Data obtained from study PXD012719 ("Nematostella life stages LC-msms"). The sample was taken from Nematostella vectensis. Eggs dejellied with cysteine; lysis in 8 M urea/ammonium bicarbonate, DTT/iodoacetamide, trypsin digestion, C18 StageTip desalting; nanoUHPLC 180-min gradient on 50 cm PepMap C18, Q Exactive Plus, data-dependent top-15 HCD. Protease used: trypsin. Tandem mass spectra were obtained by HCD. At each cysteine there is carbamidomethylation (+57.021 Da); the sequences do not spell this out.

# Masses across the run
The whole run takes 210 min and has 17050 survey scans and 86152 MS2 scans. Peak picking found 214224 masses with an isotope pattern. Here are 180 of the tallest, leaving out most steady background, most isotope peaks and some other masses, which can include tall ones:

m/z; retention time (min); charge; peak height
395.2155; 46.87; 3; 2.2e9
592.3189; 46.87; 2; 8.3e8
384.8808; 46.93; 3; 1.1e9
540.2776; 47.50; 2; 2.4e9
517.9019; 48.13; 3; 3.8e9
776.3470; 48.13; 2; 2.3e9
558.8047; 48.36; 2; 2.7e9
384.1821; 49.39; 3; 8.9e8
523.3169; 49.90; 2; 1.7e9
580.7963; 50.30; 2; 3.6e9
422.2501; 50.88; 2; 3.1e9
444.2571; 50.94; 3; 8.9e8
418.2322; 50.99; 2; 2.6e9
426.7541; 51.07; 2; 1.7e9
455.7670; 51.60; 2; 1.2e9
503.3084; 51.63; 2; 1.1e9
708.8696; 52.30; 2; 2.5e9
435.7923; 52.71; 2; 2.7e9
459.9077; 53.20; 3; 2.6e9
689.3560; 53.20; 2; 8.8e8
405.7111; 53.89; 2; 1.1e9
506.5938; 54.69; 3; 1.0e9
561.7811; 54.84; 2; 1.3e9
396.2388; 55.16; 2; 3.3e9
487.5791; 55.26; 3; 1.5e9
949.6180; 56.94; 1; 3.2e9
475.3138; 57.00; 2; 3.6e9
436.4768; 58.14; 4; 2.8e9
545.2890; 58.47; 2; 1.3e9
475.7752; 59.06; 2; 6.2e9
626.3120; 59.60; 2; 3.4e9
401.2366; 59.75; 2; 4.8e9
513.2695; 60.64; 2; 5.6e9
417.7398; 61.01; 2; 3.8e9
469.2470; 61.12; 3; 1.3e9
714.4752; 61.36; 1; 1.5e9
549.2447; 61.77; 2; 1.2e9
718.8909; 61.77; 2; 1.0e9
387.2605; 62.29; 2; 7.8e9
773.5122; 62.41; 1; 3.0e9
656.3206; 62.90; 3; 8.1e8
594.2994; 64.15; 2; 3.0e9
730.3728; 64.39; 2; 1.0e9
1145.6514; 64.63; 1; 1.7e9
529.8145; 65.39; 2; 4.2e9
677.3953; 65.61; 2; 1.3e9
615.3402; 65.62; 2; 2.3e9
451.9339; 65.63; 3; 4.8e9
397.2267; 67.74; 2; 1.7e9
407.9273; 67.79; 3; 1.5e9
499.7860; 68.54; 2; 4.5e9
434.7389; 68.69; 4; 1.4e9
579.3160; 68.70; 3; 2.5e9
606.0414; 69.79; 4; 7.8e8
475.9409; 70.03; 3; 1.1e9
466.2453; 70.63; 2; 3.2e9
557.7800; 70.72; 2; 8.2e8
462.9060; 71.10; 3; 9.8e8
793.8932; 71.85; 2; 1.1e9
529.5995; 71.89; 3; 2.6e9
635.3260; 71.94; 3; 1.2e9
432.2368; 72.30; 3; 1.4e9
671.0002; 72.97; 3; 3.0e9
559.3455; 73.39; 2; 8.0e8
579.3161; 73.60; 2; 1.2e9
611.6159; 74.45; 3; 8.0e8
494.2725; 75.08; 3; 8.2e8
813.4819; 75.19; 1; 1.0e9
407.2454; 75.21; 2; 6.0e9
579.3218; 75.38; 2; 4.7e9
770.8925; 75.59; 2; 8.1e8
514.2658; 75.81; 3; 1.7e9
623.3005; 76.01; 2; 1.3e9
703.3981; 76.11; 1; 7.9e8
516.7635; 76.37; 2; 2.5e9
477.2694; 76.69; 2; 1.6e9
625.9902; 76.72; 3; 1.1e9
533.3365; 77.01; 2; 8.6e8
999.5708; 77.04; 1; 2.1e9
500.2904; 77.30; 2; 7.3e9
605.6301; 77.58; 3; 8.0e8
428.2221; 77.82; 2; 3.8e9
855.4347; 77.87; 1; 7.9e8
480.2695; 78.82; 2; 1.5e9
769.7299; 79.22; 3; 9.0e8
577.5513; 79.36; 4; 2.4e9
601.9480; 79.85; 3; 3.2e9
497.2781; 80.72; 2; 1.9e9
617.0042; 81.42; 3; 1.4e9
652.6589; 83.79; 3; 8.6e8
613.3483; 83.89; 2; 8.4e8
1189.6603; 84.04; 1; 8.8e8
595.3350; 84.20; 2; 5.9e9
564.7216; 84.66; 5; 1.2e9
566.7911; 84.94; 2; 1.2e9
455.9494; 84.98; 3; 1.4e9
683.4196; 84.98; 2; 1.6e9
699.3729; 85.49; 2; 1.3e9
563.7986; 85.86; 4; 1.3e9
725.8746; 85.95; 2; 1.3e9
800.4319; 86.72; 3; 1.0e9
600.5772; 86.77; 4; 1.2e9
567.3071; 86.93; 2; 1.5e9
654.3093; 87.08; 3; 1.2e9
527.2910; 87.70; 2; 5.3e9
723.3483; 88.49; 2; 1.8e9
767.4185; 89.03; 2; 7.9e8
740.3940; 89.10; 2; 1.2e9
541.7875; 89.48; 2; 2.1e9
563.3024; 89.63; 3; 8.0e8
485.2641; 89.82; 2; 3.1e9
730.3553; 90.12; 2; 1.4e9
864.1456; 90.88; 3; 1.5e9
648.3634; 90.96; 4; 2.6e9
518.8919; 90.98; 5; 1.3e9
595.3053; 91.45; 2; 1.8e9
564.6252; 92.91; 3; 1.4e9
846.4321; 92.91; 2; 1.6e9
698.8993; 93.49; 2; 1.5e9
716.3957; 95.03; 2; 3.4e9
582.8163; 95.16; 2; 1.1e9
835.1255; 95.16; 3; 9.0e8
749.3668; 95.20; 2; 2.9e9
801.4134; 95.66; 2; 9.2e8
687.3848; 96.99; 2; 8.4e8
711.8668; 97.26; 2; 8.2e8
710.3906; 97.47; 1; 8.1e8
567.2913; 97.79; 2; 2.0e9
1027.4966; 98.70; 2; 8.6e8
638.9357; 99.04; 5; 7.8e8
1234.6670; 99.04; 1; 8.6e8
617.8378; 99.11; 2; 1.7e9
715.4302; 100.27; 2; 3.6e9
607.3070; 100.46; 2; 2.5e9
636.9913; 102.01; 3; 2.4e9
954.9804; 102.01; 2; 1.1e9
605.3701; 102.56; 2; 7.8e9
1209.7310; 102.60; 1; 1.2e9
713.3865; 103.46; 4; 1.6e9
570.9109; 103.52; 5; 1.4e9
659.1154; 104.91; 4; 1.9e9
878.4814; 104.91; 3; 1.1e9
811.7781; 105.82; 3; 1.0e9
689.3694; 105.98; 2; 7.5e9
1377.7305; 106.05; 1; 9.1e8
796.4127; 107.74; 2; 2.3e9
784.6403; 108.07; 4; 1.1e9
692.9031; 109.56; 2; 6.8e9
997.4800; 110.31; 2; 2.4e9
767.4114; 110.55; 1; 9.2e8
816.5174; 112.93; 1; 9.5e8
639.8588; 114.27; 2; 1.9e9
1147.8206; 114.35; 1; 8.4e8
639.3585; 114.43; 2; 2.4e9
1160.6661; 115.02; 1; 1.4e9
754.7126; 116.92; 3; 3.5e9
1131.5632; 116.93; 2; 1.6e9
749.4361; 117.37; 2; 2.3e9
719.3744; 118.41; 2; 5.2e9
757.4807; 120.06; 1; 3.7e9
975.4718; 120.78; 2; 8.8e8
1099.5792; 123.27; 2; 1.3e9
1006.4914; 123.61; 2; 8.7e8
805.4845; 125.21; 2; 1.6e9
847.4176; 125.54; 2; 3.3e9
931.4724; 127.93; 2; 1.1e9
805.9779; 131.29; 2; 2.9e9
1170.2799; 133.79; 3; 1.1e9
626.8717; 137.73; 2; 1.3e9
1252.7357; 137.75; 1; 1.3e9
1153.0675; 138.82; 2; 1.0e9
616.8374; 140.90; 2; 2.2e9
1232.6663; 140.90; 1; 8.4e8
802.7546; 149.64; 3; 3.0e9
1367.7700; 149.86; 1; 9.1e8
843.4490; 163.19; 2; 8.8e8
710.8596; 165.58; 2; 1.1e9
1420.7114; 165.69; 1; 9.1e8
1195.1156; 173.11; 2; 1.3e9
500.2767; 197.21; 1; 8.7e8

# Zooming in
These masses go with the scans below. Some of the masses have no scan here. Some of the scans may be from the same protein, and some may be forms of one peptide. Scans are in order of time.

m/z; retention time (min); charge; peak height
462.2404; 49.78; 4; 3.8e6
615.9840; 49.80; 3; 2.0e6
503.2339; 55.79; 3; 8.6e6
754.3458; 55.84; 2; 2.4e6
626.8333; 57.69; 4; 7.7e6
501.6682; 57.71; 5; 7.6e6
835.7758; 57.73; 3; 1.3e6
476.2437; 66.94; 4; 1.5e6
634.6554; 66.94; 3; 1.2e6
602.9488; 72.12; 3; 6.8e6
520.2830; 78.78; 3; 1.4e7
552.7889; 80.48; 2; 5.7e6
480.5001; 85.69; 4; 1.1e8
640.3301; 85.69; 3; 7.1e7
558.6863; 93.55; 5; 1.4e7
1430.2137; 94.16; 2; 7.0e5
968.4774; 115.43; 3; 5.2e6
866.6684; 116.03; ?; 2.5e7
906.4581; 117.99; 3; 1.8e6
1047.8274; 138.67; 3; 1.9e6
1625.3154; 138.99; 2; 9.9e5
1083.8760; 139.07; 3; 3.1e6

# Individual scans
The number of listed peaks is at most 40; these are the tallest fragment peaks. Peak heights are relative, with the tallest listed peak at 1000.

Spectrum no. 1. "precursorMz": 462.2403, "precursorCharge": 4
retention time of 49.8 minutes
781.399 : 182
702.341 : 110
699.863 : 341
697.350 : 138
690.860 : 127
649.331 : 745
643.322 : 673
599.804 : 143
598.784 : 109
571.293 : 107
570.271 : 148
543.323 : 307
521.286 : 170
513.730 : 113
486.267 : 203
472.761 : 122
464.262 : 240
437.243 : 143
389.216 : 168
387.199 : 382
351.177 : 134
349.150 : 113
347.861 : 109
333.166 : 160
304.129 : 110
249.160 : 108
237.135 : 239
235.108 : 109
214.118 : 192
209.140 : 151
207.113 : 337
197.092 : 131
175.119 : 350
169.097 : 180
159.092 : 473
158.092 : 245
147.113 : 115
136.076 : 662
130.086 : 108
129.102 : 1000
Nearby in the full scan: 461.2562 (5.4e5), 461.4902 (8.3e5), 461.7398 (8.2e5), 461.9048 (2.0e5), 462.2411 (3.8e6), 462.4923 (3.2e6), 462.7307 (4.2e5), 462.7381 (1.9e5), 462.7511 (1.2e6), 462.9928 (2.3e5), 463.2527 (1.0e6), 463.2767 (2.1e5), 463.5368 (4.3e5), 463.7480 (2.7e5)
Candidates, best first: {"VNAYLSGHDHNLQHLK": "probable, 90%"}
Interpreted peaks: 147.113: y1 | 571.293: y9(2+) | 599.804: y10(2+) | 643.322: y11(2+) | 699.863: y12(2+) | 781.399: y13(2+) | 214.118: b2 | 129.102: y1-H2O | 130.086: y1-NH3 | 690.860: y12-H2O(2+) | 197.092: b2-NH3 | 349.150: NAY internal | 136.076: Imm-Y

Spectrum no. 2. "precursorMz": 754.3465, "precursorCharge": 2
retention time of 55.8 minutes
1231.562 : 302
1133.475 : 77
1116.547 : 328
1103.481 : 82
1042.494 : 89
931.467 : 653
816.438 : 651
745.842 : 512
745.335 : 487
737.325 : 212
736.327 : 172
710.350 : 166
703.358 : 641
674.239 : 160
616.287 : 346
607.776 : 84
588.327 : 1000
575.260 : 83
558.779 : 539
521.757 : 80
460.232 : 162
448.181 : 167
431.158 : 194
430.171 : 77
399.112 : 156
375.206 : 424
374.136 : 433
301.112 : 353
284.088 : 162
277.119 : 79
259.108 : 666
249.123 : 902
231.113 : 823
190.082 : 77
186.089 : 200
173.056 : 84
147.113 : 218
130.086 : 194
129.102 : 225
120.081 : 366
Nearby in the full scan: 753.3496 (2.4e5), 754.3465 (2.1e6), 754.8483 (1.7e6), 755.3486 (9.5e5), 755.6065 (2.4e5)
Candidates, best first: {"EFDGQDLDGRPMK": "confident, 99%"}
Interpreted peaks: 147.113: y1 | 375.206: y3 | 588.327: y5 | 703.358: y6 | 816.438: y7 | 931.467: y8 | 1116.547: y10 | 558.779: y10(2+) | 1231.562: y11 | 616.287: y11(2+) | 277.119: b2 | 1133.475: b10 | 129.102: y1-H2O | 130.086: y1-NH3 | 1042.494: y9-NH3 | 521.757: y9-NH3(2+) | 607.776: y11-NH3(2+) | 259.108: b2-H2O | 374.136: b3-H2O | 431.158: b4-H2O | 674.239: b6-H2O | 249.123: a2 | 745.335: p-H2O(2+) | 745.842: p-NH3(2+) | 173.056: DG internal | 186.089: GQ internal | 301.112: DGQ internal | 448.181: FDGQ internal | 120.081: Imm-F

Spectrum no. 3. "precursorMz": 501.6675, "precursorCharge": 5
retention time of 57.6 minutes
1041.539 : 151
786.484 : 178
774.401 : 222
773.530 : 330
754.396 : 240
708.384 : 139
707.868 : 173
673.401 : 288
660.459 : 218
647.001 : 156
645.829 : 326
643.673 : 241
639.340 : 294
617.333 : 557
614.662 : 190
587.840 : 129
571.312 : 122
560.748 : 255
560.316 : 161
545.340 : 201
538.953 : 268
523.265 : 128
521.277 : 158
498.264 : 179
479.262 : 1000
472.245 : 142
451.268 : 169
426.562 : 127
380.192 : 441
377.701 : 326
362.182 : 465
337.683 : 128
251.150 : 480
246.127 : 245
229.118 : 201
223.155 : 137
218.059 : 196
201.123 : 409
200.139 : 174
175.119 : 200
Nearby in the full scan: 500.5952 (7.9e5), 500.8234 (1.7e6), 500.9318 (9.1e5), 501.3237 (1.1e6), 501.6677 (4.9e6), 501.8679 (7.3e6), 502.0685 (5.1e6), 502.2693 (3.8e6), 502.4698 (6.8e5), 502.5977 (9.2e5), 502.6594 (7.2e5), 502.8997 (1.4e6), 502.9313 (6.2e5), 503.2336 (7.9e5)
Candidates, best first: {"HLEVPSGGISLHHVSSIHGSAINR": "confident, 99%"}
Interpreted peaks: 175.119: y1 | 560.316: y5 | 617.333: y6 | 754.396: y7 | 377.701: y7(2+) | 1041.539: y10 | 521.277: y10(2+) | 639.340: y12(2+) | 426.562: y12(3+) | 707.868: y13(2+) | 472.245: y13(3+) | 538.953: y15(3+) | 614.662: y18(3+) | 643.673: y19(3+) | 251.150: b2 | 380.192: b3 | 479.262: b4 | 362.182: b3-H2O | 223.155: a2 | 451.268: a4 | 498.264: p-NH3(5+) | 201.123: IS internal | 229.118: EV internal

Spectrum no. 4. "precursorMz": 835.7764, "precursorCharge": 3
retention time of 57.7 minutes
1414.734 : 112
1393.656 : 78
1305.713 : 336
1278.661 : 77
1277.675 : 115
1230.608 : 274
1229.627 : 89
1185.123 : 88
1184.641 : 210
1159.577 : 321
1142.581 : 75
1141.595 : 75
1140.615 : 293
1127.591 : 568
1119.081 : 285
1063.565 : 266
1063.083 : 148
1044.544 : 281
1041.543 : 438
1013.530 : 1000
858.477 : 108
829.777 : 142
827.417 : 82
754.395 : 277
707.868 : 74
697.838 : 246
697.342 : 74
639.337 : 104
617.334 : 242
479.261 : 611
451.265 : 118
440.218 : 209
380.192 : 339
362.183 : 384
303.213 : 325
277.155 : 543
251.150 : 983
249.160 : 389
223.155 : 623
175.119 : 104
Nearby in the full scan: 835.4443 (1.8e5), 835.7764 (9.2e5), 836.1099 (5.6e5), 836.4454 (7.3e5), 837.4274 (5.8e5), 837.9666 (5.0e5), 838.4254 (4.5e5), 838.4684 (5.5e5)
Candidates, best first: {"HLEVPSGGISLHHVSSIHGSAINR at M+1": "probable, 90%"}
Interpreted peaks: 175.119: y1 | 617.334: y6 | 754.395: y7 | 1041.543: y10 | 1140.615: y11 | 1277.675: y12 | 639.337: y12(2+) | 1414.734: y13 | 707.868: y13(2+) | 1013.530: y20(2+) | 1127.591: y22(2+) | 251.150: b2 | 380.192: b3 | 479.261: b4 | 1119.081: y22-NH3(2+) | 362.183: b3-H2O | 223.155: a2 | 451.265: a4 | 829.777: p-NH3(3+)

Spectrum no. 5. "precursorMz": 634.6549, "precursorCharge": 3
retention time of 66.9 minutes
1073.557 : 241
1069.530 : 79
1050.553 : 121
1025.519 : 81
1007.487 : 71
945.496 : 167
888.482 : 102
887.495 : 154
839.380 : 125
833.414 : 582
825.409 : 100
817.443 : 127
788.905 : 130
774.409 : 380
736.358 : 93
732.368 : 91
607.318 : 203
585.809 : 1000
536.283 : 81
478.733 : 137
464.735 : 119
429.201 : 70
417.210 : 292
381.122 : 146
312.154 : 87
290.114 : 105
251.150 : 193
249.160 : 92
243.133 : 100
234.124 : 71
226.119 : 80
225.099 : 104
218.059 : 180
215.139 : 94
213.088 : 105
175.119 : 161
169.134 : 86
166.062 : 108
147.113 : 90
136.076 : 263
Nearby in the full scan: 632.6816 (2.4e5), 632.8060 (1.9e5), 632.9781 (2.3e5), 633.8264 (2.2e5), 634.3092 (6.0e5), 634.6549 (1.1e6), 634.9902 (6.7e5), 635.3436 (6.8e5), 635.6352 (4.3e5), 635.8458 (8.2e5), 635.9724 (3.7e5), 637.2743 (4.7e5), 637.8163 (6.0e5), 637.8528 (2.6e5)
Candidates, best first: {"GGADSGFKHVLPEAYTPR": "probable, 90%"}
Interpreted peaks: 175.119: y1 | 536.283: y4 | 607.318: y5 | 736.358: y6 | 833.414: y7 | 417.210: y7(2+) | 429.201: b9(2+) | 478.733: b10(2+) | 1069.530: b11 | 839.380: b9-H2O | 136.076: Imm-Y

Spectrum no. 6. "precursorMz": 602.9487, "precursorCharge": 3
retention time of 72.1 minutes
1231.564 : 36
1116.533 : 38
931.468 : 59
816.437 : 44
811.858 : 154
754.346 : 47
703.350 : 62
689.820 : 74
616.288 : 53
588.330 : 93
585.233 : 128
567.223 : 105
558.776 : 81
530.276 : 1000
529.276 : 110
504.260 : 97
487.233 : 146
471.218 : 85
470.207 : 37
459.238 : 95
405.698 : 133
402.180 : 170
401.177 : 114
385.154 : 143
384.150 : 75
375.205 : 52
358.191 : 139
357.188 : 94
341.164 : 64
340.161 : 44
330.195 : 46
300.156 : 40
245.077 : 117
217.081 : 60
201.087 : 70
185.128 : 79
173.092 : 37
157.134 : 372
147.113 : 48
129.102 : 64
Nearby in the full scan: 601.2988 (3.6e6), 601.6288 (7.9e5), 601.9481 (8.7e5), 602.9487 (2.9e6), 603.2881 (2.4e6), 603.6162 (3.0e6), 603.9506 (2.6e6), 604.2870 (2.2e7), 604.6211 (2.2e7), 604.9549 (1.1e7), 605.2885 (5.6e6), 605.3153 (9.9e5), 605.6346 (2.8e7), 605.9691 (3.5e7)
Compared with scan 2, the neutral mass is about 299.15 Da heavier. Shared peaks include that scan's y5, y6, y7, y8, y10, y10(2+), y11 and y11(2+).
Candidates, best first: {"AIDEFDGQDLDGRPMK": "confident, 99%"}
Interpreted peaks: 147.113: y1 | 375.205: y3 | 588.330: y5 | 703.350: y6 | 816.437: y7 | 931.468: y8 | 1116.533: y10 | 558.776: y10(2+) | 1231.564: y11 | 616.288: y11(2+) | 689.820: y12(2+) | 754.346: y13(2+) | 811.858: y14(2+) | 185.128: b2 | 300.156: b3 | 129.102: y1-H2O | 157.134: a2 | 217.081: DE-CO internal | 245.077: DE internal

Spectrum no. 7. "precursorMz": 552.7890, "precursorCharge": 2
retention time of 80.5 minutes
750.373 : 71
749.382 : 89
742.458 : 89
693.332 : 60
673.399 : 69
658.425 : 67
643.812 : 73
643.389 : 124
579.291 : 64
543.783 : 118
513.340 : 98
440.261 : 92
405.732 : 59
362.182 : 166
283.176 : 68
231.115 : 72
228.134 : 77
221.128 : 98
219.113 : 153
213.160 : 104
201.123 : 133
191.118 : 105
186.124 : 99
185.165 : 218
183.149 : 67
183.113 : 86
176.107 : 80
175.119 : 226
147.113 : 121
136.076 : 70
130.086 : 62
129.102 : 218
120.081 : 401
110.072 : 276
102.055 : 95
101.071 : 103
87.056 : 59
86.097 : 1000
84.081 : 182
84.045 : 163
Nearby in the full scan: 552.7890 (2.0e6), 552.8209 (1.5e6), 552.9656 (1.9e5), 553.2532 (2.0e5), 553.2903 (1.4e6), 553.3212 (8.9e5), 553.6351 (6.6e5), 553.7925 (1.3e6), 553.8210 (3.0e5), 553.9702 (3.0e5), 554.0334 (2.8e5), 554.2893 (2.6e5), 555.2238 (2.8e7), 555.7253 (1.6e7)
Candidates, best first: {"QNLSSWLEK": "probable, 90%"}
Interpreted peaks: 147.113: y1 | 749.382: y6 | 129.102: y1-H2O | 130.086: y1-NH3 | 101.071: a1 | 543.783: p-H2O(2+) | 84.045: Imm-E-H2O | 84.081: Imm-K-NH3 | 86.097: Imm-L/I | 87.056: Imm-N | 102.055: Imm-E

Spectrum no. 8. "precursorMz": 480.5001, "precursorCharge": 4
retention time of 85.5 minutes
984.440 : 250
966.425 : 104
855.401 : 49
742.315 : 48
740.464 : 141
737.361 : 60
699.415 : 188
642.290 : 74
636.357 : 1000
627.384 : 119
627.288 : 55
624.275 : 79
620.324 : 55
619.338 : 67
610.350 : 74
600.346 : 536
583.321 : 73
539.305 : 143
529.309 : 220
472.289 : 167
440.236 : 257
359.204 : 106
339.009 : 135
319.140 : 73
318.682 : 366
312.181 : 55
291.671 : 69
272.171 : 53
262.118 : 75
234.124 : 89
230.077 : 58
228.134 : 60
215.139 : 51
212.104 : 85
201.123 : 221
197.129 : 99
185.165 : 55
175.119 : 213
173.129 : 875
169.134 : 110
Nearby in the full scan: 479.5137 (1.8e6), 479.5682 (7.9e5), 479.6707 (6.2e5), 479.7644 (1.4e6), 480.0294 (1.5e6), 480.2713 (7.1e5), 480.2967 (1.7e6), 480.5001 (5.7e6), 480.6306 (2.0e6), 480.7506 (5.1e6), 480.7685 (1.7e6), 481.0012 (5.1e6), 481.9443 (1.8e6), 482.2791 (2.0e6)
Candidates, best first: {"TVELDHFLNDVPVQHR": "probable, 90%"}
Interpreted peaks: 175.119: y1 | 312.181: y2 | 440.236: y3 | 539.305: y4 | 636.357: y5 | 318.682: y5(2+) | 201.123: b2 | 173.129: a2 | 169.134: VP-CO internal | 197.129: VP internal | 228.134: LN internal | 230.077: ND internal

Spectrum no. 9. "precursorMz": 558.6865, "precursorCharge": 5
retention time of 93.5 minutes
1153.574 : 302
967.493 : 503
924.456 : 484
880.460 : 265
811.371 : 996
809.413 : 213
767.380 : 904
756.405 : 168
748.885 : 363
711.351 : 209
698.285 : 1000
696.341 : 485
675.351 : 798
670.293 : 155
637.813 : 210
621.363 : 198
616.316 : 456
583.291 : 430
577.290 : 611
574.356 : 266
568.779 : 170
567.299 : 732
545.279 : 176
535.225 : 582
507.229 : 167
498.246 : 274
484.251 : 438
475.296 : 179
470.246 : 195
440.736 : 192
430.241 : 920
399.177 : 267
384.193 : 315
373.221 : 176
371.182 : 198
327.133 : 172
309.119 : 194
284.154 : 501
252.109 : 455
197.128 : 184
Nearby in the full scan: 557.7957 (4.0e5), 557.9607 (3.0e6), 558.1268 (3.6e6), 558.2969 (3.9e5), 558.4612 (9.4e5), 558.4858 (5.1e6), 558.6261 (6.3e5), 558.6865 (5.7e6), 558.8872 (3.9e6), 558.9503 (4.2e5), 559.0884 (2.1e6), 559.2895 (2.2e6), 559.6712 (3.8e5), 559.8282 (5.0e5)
Candidates, best first: {"ESQAHYLLVGGHFPVWSIAEHGPTR at M+1": "confident, 99%"}
Interpreted peaks: 373.221: y3 | 430.241: y4 | 567.299: y5 | 284.154: y5(2+) | 696.341: y6 | 767.380: y7 | 384.193: y7(2+) | 880.460: y8 | 440.736: y8(2+) | 967.493: y9 | 484.251: y9(2+) | 1153.574: y10 | 577.290: y10(2+) | 675.351: y12(2+) | 748.885: y13(2+) | 545.279: y14(3+) | 583.291: y16(3+) | 616.316: y17(3+) | 568.779: y10-NH3(2+) | 327.133: b3-H2O | 535.225: b5-H2O | 698.285: b6-H2O | 811.371: b7-H2O | 924.456: b8-H2O | 637.813: b12-H2O(2+) | 711.351: b13-H2O(2+) | 809.413: b15-H2O(2+) | 197.128: PV internal | 252.109: GGH internal | 399.177: GGHF internal

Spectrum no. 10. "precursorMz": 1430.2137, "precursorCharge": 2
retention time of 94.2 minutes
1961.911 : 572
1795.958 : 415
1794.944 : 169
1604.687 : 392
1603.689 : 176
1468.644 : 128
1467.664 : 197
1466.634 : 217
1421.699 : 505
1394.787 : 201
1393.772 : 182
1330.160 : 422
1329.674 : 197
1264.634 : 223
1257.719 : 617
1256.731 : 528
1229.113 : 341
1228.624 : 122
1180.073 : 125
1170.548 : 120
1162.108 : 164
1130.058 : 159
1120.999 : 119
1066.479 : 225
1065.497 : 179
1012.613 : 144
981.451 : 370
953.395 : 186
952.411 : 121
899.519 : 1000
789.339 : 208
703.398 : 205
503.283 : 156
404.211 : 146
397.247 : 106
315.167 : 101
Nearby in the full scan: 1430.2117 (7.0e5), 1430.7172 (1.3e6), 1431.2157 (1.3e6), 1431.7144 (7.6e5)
Candidates, best first: {"AMTYAHNYLGQTDHPFLPVTVVAEGK": "probable, 90%"}
Interpreted peaks: 404.211: y4 | 503.283: y5 | 703.398: y7 | 899.519: y9 | 1012.613: y10 | 1256.731: y12 | 1393.772: y13 | 1794.944: y17 | 789.339: b7 | 952.411: b8 | 1065.497: b9 | 1466.634: b13 | 1603.689: b14 | 1228.624: b22(2+) | 315.167: y3-H2O | 1170.548: b21-NH3(2+) | 1421.699: p-NH3(2+) | 397.247: PVTV internal | 1394.787: y13 isotope

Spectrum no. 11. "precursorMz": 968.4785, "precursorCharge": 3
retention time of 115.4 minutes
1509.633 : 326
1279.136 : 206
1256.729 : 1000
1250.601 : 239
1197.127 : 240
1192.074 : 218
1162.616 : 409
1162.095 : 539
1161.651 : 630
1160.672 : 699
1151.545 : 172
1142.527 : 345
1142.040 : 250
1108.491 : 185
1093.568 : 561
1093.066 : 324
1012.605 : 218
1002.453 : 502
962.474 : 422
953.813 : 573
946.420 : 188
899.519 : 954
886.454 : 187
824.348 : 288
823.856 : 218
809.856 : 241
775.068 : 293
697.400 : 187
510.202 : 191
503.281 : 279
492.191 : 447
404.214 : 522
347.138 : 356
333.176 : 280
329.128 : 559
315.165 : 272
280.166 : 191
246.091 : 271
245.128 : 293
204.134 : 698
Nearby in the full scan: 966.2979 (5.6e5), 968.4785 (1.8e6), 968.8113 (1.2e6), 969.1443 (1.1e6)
Candidates, best first: {"[Formyl]-AM[Oxidation]TYAHNYLGQTDHPFLPVTVVAEGK": "unlikely, 25%", "AM[Oxidation]T[Formyl]YAHNYLGQTDHPFLPVTVVAEGK": "unlikely, 5%"}
Same sequence; the site is what is uncertain.
Interpreted peaks for the first candidate: 204.134: y2 | 333.176: y3 | 404.214: y4 | 503.281: y5 | 899.519: y9 | 1012.605: y10 | 1256.729: y12 | 697.400: y13(2+) | 1093.066: y20(2+) | 1197.127: y22(2+) | 886.454: y24(3+) | 824.348: b14(2+) | 946.420: b16(2+) | 1151.545: b20(2+) | 1250.601: b22(2+) | 315.165: y3-H2O | 1142.527: b20-H2O(2+) | 1192.074: b21-H2O(2+) | 962.474: p-H2O(3+) | 245.128: PF internal | 1093.568: y20(2+) isotope

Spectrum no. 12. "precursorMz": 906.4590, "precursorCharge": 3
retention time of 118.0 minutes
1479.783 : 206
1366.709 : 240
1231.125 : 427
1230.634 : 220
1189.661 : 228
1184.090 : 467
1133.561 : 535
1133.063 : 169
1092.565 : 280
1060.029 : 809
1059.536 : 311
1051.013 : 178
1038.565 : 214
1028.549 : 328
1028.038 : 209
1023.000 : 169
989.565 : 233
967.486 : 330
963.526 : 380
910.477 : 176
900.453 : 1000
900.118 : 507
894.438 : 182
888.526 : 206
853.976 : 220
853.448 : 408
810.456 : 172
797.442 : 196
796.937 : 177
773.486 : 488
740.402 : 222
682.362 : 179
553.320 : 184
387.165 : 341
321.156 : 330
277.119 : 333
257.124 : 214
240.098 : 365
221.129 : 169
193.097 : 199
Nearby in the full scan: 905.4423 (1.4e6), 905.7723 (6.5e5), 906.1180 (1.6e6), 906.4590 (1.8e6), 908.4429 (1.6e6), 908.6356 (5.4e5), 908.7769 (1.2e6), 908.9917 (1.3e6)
Candidates, best first: {"QQFEEEGYLIINDVLDKEHIQR at M+1": "confident, 99%"}
Interpreted peaks: 553.320: y4 | 682.362: y5 | 810.456: y6 | 1038.565: y8 | 1366.709: y11 | 1479.783: y12 | 740.402: y12(2+) | 796.937: y13(2+) | 963.526: y16(2+) | 1028.038: y17(2+) | 1092.565: y18(2+) | 1230.634: y20(2+) | 257.124: b2 | 240.098: b2-NH3 | 387.165: b3-NH3 | 900.118: p-H2O(3+) | 900.453: p-NH3(3+) | 277.119: FE internal | 797.442: y13(2+) isotope | 1028.549: y17(2+) isotope

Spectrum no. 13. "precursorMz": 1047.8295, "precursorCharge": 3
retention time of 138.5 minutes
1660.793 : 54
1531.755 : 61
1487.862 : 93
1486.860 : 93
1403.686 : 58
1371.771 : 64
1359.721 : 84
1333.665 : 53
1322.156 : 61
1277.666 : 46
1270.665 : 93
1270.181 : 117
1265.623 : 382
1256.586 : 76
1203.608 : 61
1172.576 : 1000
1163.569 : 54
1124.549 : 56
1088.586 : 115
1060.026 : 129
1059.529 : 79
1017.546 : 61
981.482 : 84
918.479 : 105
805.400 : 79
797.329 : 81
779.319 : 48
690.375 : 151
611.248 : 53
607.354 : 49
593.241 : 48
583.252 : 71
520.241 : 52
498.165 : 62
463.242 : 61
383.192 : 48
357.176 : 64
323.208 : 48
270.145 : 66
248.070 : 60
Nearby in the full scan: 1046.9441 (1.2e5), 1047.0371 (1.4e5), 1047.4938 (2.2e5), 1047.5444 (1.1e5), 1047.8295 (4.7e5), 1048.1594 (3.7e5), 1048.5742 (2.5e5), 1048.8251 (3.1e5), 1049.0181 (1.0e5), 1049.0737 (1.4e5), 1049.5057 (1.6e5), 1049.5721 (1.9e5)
Candidates, best first: {"YSSCIWPEGVSTLEQAEDAVLDQVCKR at M+1": "confident, 99%"}
Interpreted peaks: 463.242: y3 | 690.375: y5 | 805.400: y6 | 918.479: y7 | 1017.546: y8 | 1088.586: y9 | 1203.608: y10 | 1403.686: y12 | 1531.755: y13 | 1660.793: y14 | 981.482: y17(2+) | 1059.529: y19(2+) | 1172.576: y21(2+) | 1265.623: y22(2+) | 1322.156: y23(2+) | 498.165: b4 | 611.248: b5 | 797.329: b6 | 1163.569: y21-H2O(2+) | 593.241: b5-H2O | 779.319: b6-H2O | 583.252: a5 | 248.070: SC internal | 357.176: LDQ internal | 383.192: PEGV internal | 1060.026: y19(2+) isotope

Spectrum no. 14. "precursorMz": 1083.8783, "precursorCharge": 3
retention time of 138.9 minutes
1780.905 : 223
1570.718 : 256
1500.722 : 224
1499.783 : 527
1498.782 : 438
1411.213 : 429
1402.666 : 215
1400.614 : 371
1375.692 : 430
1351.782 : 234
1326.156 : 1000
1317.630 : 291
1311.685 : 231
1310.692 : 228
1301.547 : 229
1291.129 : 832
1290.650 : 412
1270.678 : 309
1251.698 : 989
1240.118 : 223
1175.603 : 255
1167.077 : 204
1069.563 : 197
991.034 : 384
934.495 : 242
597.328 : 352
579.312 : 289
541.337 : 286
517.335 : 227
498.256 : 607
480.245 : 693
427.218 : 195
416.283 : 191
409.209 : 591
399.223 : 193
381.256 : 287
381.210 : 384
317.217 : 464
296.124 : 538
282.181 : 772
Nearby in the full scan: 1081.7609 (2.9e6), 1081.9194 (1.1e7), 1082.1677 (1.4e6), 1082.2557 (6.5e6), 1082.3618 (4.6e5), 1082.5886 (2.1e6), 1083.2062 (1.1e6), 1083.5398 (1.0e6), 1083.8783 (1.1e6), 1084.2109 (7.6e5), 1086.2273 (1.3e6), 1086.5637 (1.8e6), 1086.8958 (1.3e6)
Candidates, best first: {"ESPIAVATEQANEQHYEVPTEFFLTVLGK at M+2": "probable, 90%"}
Interpreted peaks: 317.217: y3 | 416.283: y4 | 517.335: y5 | 1251.698: y11 | 1175.603: y20(2+) | 1240.118: y21(2+) | 1290.650: y22(2+) | 1326.156: y23(2+) | 1375.692: y24(2+) | 1411.213: y25(2+) | 427.218: b4 | 498.256: b5 | 597.328: b6 | 1167.077: y20-NH3(2+) | 1317.630: y23-NH3(2+) | 1402.666: y25-NH3(2+) | 296.124: b3-H2O | 409.209: b4-H2O | 480.245: b5-H2O | 579.312: b6-H2O | 399.223: a4 | 282.181: PIA internal

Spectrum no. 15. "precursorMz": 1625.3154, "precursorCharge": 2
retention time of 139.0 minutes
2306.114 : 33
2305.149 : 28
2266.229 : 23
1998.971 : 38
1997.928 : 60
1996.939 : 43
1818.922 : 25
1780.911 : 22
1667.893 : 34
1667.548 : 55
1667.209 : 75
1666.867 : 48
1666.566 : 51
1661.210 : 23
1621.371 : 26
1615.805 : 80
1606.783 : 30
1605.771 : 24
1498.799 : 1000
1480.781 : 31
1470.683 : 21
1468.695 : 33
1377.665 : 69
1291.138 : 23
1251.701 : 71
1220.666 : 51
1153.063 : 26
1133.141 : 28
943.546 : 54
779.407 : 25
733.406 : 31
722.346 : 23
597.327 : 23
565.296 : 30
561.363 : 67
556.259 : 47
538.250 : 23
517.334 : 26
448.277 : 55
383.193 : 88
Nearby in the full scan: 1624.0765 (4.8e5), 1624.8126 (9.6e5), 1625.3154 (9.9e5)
Candidates, best first: {"ESPIAVATEQANEQHYEVPTEFFLTVLGK at M+2": "possible, 60%"}
Interpreted peaks: 517.334: y5 | 1251.701: y11 | 597.327: b6 | 1468.695: b14 | 1605.771: b15 | 1996.939: b18 | 1615.805: p-NH3(2+) | 1606.783: b15 isotope | 1997.928: b18 isotope

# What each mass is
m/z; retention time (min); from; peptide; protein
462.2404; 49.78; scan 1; VNAYLSGHDHNLQHLK; Tartrate-resistant acid phosphatase type 5 (A7SBE6)
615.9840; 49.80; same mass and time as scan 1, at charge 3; VNAYLSGHDHNLQHLK; Tartrate-resistant acid phosphatase type 5 (A7SBE6)
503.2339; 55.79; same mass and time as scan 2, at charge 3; EFDGQDLDGRPMK; RRM domain-containing protein (A7T3T1)
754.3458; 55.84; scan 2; EFDGQDLDGRPMK; RRM domain-containing protein (A7T3T1)
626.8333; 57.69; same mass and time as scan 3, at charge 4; HLEVPSGGISLHHVSSIHGSAINR; Phytanoyl-CoA dioxygenase (A7RJA0)
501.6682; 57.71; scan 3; HLEVPSGGISLHHVSSIHGSAINR; Phytanoyl-CoA dioxygenase (A7RJA0)
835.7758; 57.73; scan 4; HLEVPSGGISLHHVSSIHGSAINR at M+1; Phytanoyl-CoA dioxygenase (A7RJA0)
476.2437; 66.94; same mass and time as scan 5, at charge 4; GGADSGFKHVLPEAYTPR; Gelsolin-like domain-containing protein (A7RZ88)
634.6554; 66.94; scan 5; GGADSGFKHVLPEAYTPR; Gelsolin-like domain-containing protein (A7RZ88)
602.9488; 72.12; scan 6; AIDEFDGQDLDGRPMK; RRM domain-containing protein (A7T3T1)
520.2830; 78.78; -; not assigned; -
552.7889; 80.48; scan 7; QNLSSWLEK; (S)-coclaurine-N-methyltransferase (A7RFL5)
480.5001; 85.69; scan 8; TVELDHFLNDVPVQHR; Gelsolin-like domain-containing protein (A7RZ88)
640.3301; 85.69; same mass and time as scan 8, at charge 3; TVELDHFLNDVPVQHR; Gelsolin-like domain-containing protein (A7RZ88)
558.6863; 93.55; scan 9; ESQAHYLLVGGHFPVWSIAEHGPTR at M+1; Tartrate-resistant acid phosphatase type 5 (A7SBE6)
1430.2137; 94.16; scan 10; AMTYAHNYLGQTDHPFLPVTVVAEGK; Gelsolin-like domain-containing protein (A7RZ88)
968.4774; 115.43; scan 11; [Formyl]-AM[Oxidation]TYAHNYLGQTDHPFLPVTVVAEGK (only a guess); Gelsolin-like domain-containing protein (A7RZ88), if the peptide is right
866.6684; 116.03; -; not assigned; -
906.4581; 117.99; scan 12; QQFEEEGYLIINDVLDKEHIQR at M+1; Phytanoyl-CoA dioxygenase (A7RJA0)
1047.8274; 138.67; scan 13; YSSCIWPEGVSTLEQAEDAVLDQVCKR at M+1; (S)-coclaurine-N-methyltransferase (A7RFL5)
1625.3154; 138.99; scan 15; ESPIAVATEQANEQHYEVPTEFFLTVLGK at M+2 (uncertain); (S)-coclaurine-N-methyltransferase (A7RFL5), if the peptide is right
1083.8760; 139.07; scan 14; ESPIAVATEQANEQHYEVPTEFFLTVLGK at M+2; (S)-coclaurine-N-methyltransferase (A7RFL5)

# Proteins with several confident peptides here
- Scans 1 and 9: 2 peptides of Tartrate-resistant acid phosphatase type 5 (NEMVEDRAFT_v1g235218, A7SBE6). These scans cover residues 190-214 and 229-244 of its 320 residues.
- Scans 2 and 6: 2 peptides of RRM domain-containing protein (NEMVEDRAFT_v1g76367, A7T3T1). These scans cover residues 63-78 of its 88 residues.
- Scans 3, 4 and 12: 2 peptides of Phytanoyl-CoA dioxygenase (NEMVEDRAFT_v1g238707, A7RJA0). These scans cover residues 60-81 and 239-262 of its 347 residues.
- Scans 5, 8 and 10: 3 peptides of Gelsolin-like domain-containing protein (NEMVEDRAFT_v1g98476, A7RZ88). These scans cover residues 113-128, 150-167 and 314-339 of its 348 residues. Scan 11 may belong here too.
- Scans 7, 13 and 14: 3 peptides of (S)-coclaurine-N-methyltransferase (NEMVEDRAFT_v1g237881, A7RFL5). These scans cover residues 21-29, 52-80 and 84-110 of its 349 residues. Scan 15 may belong here too.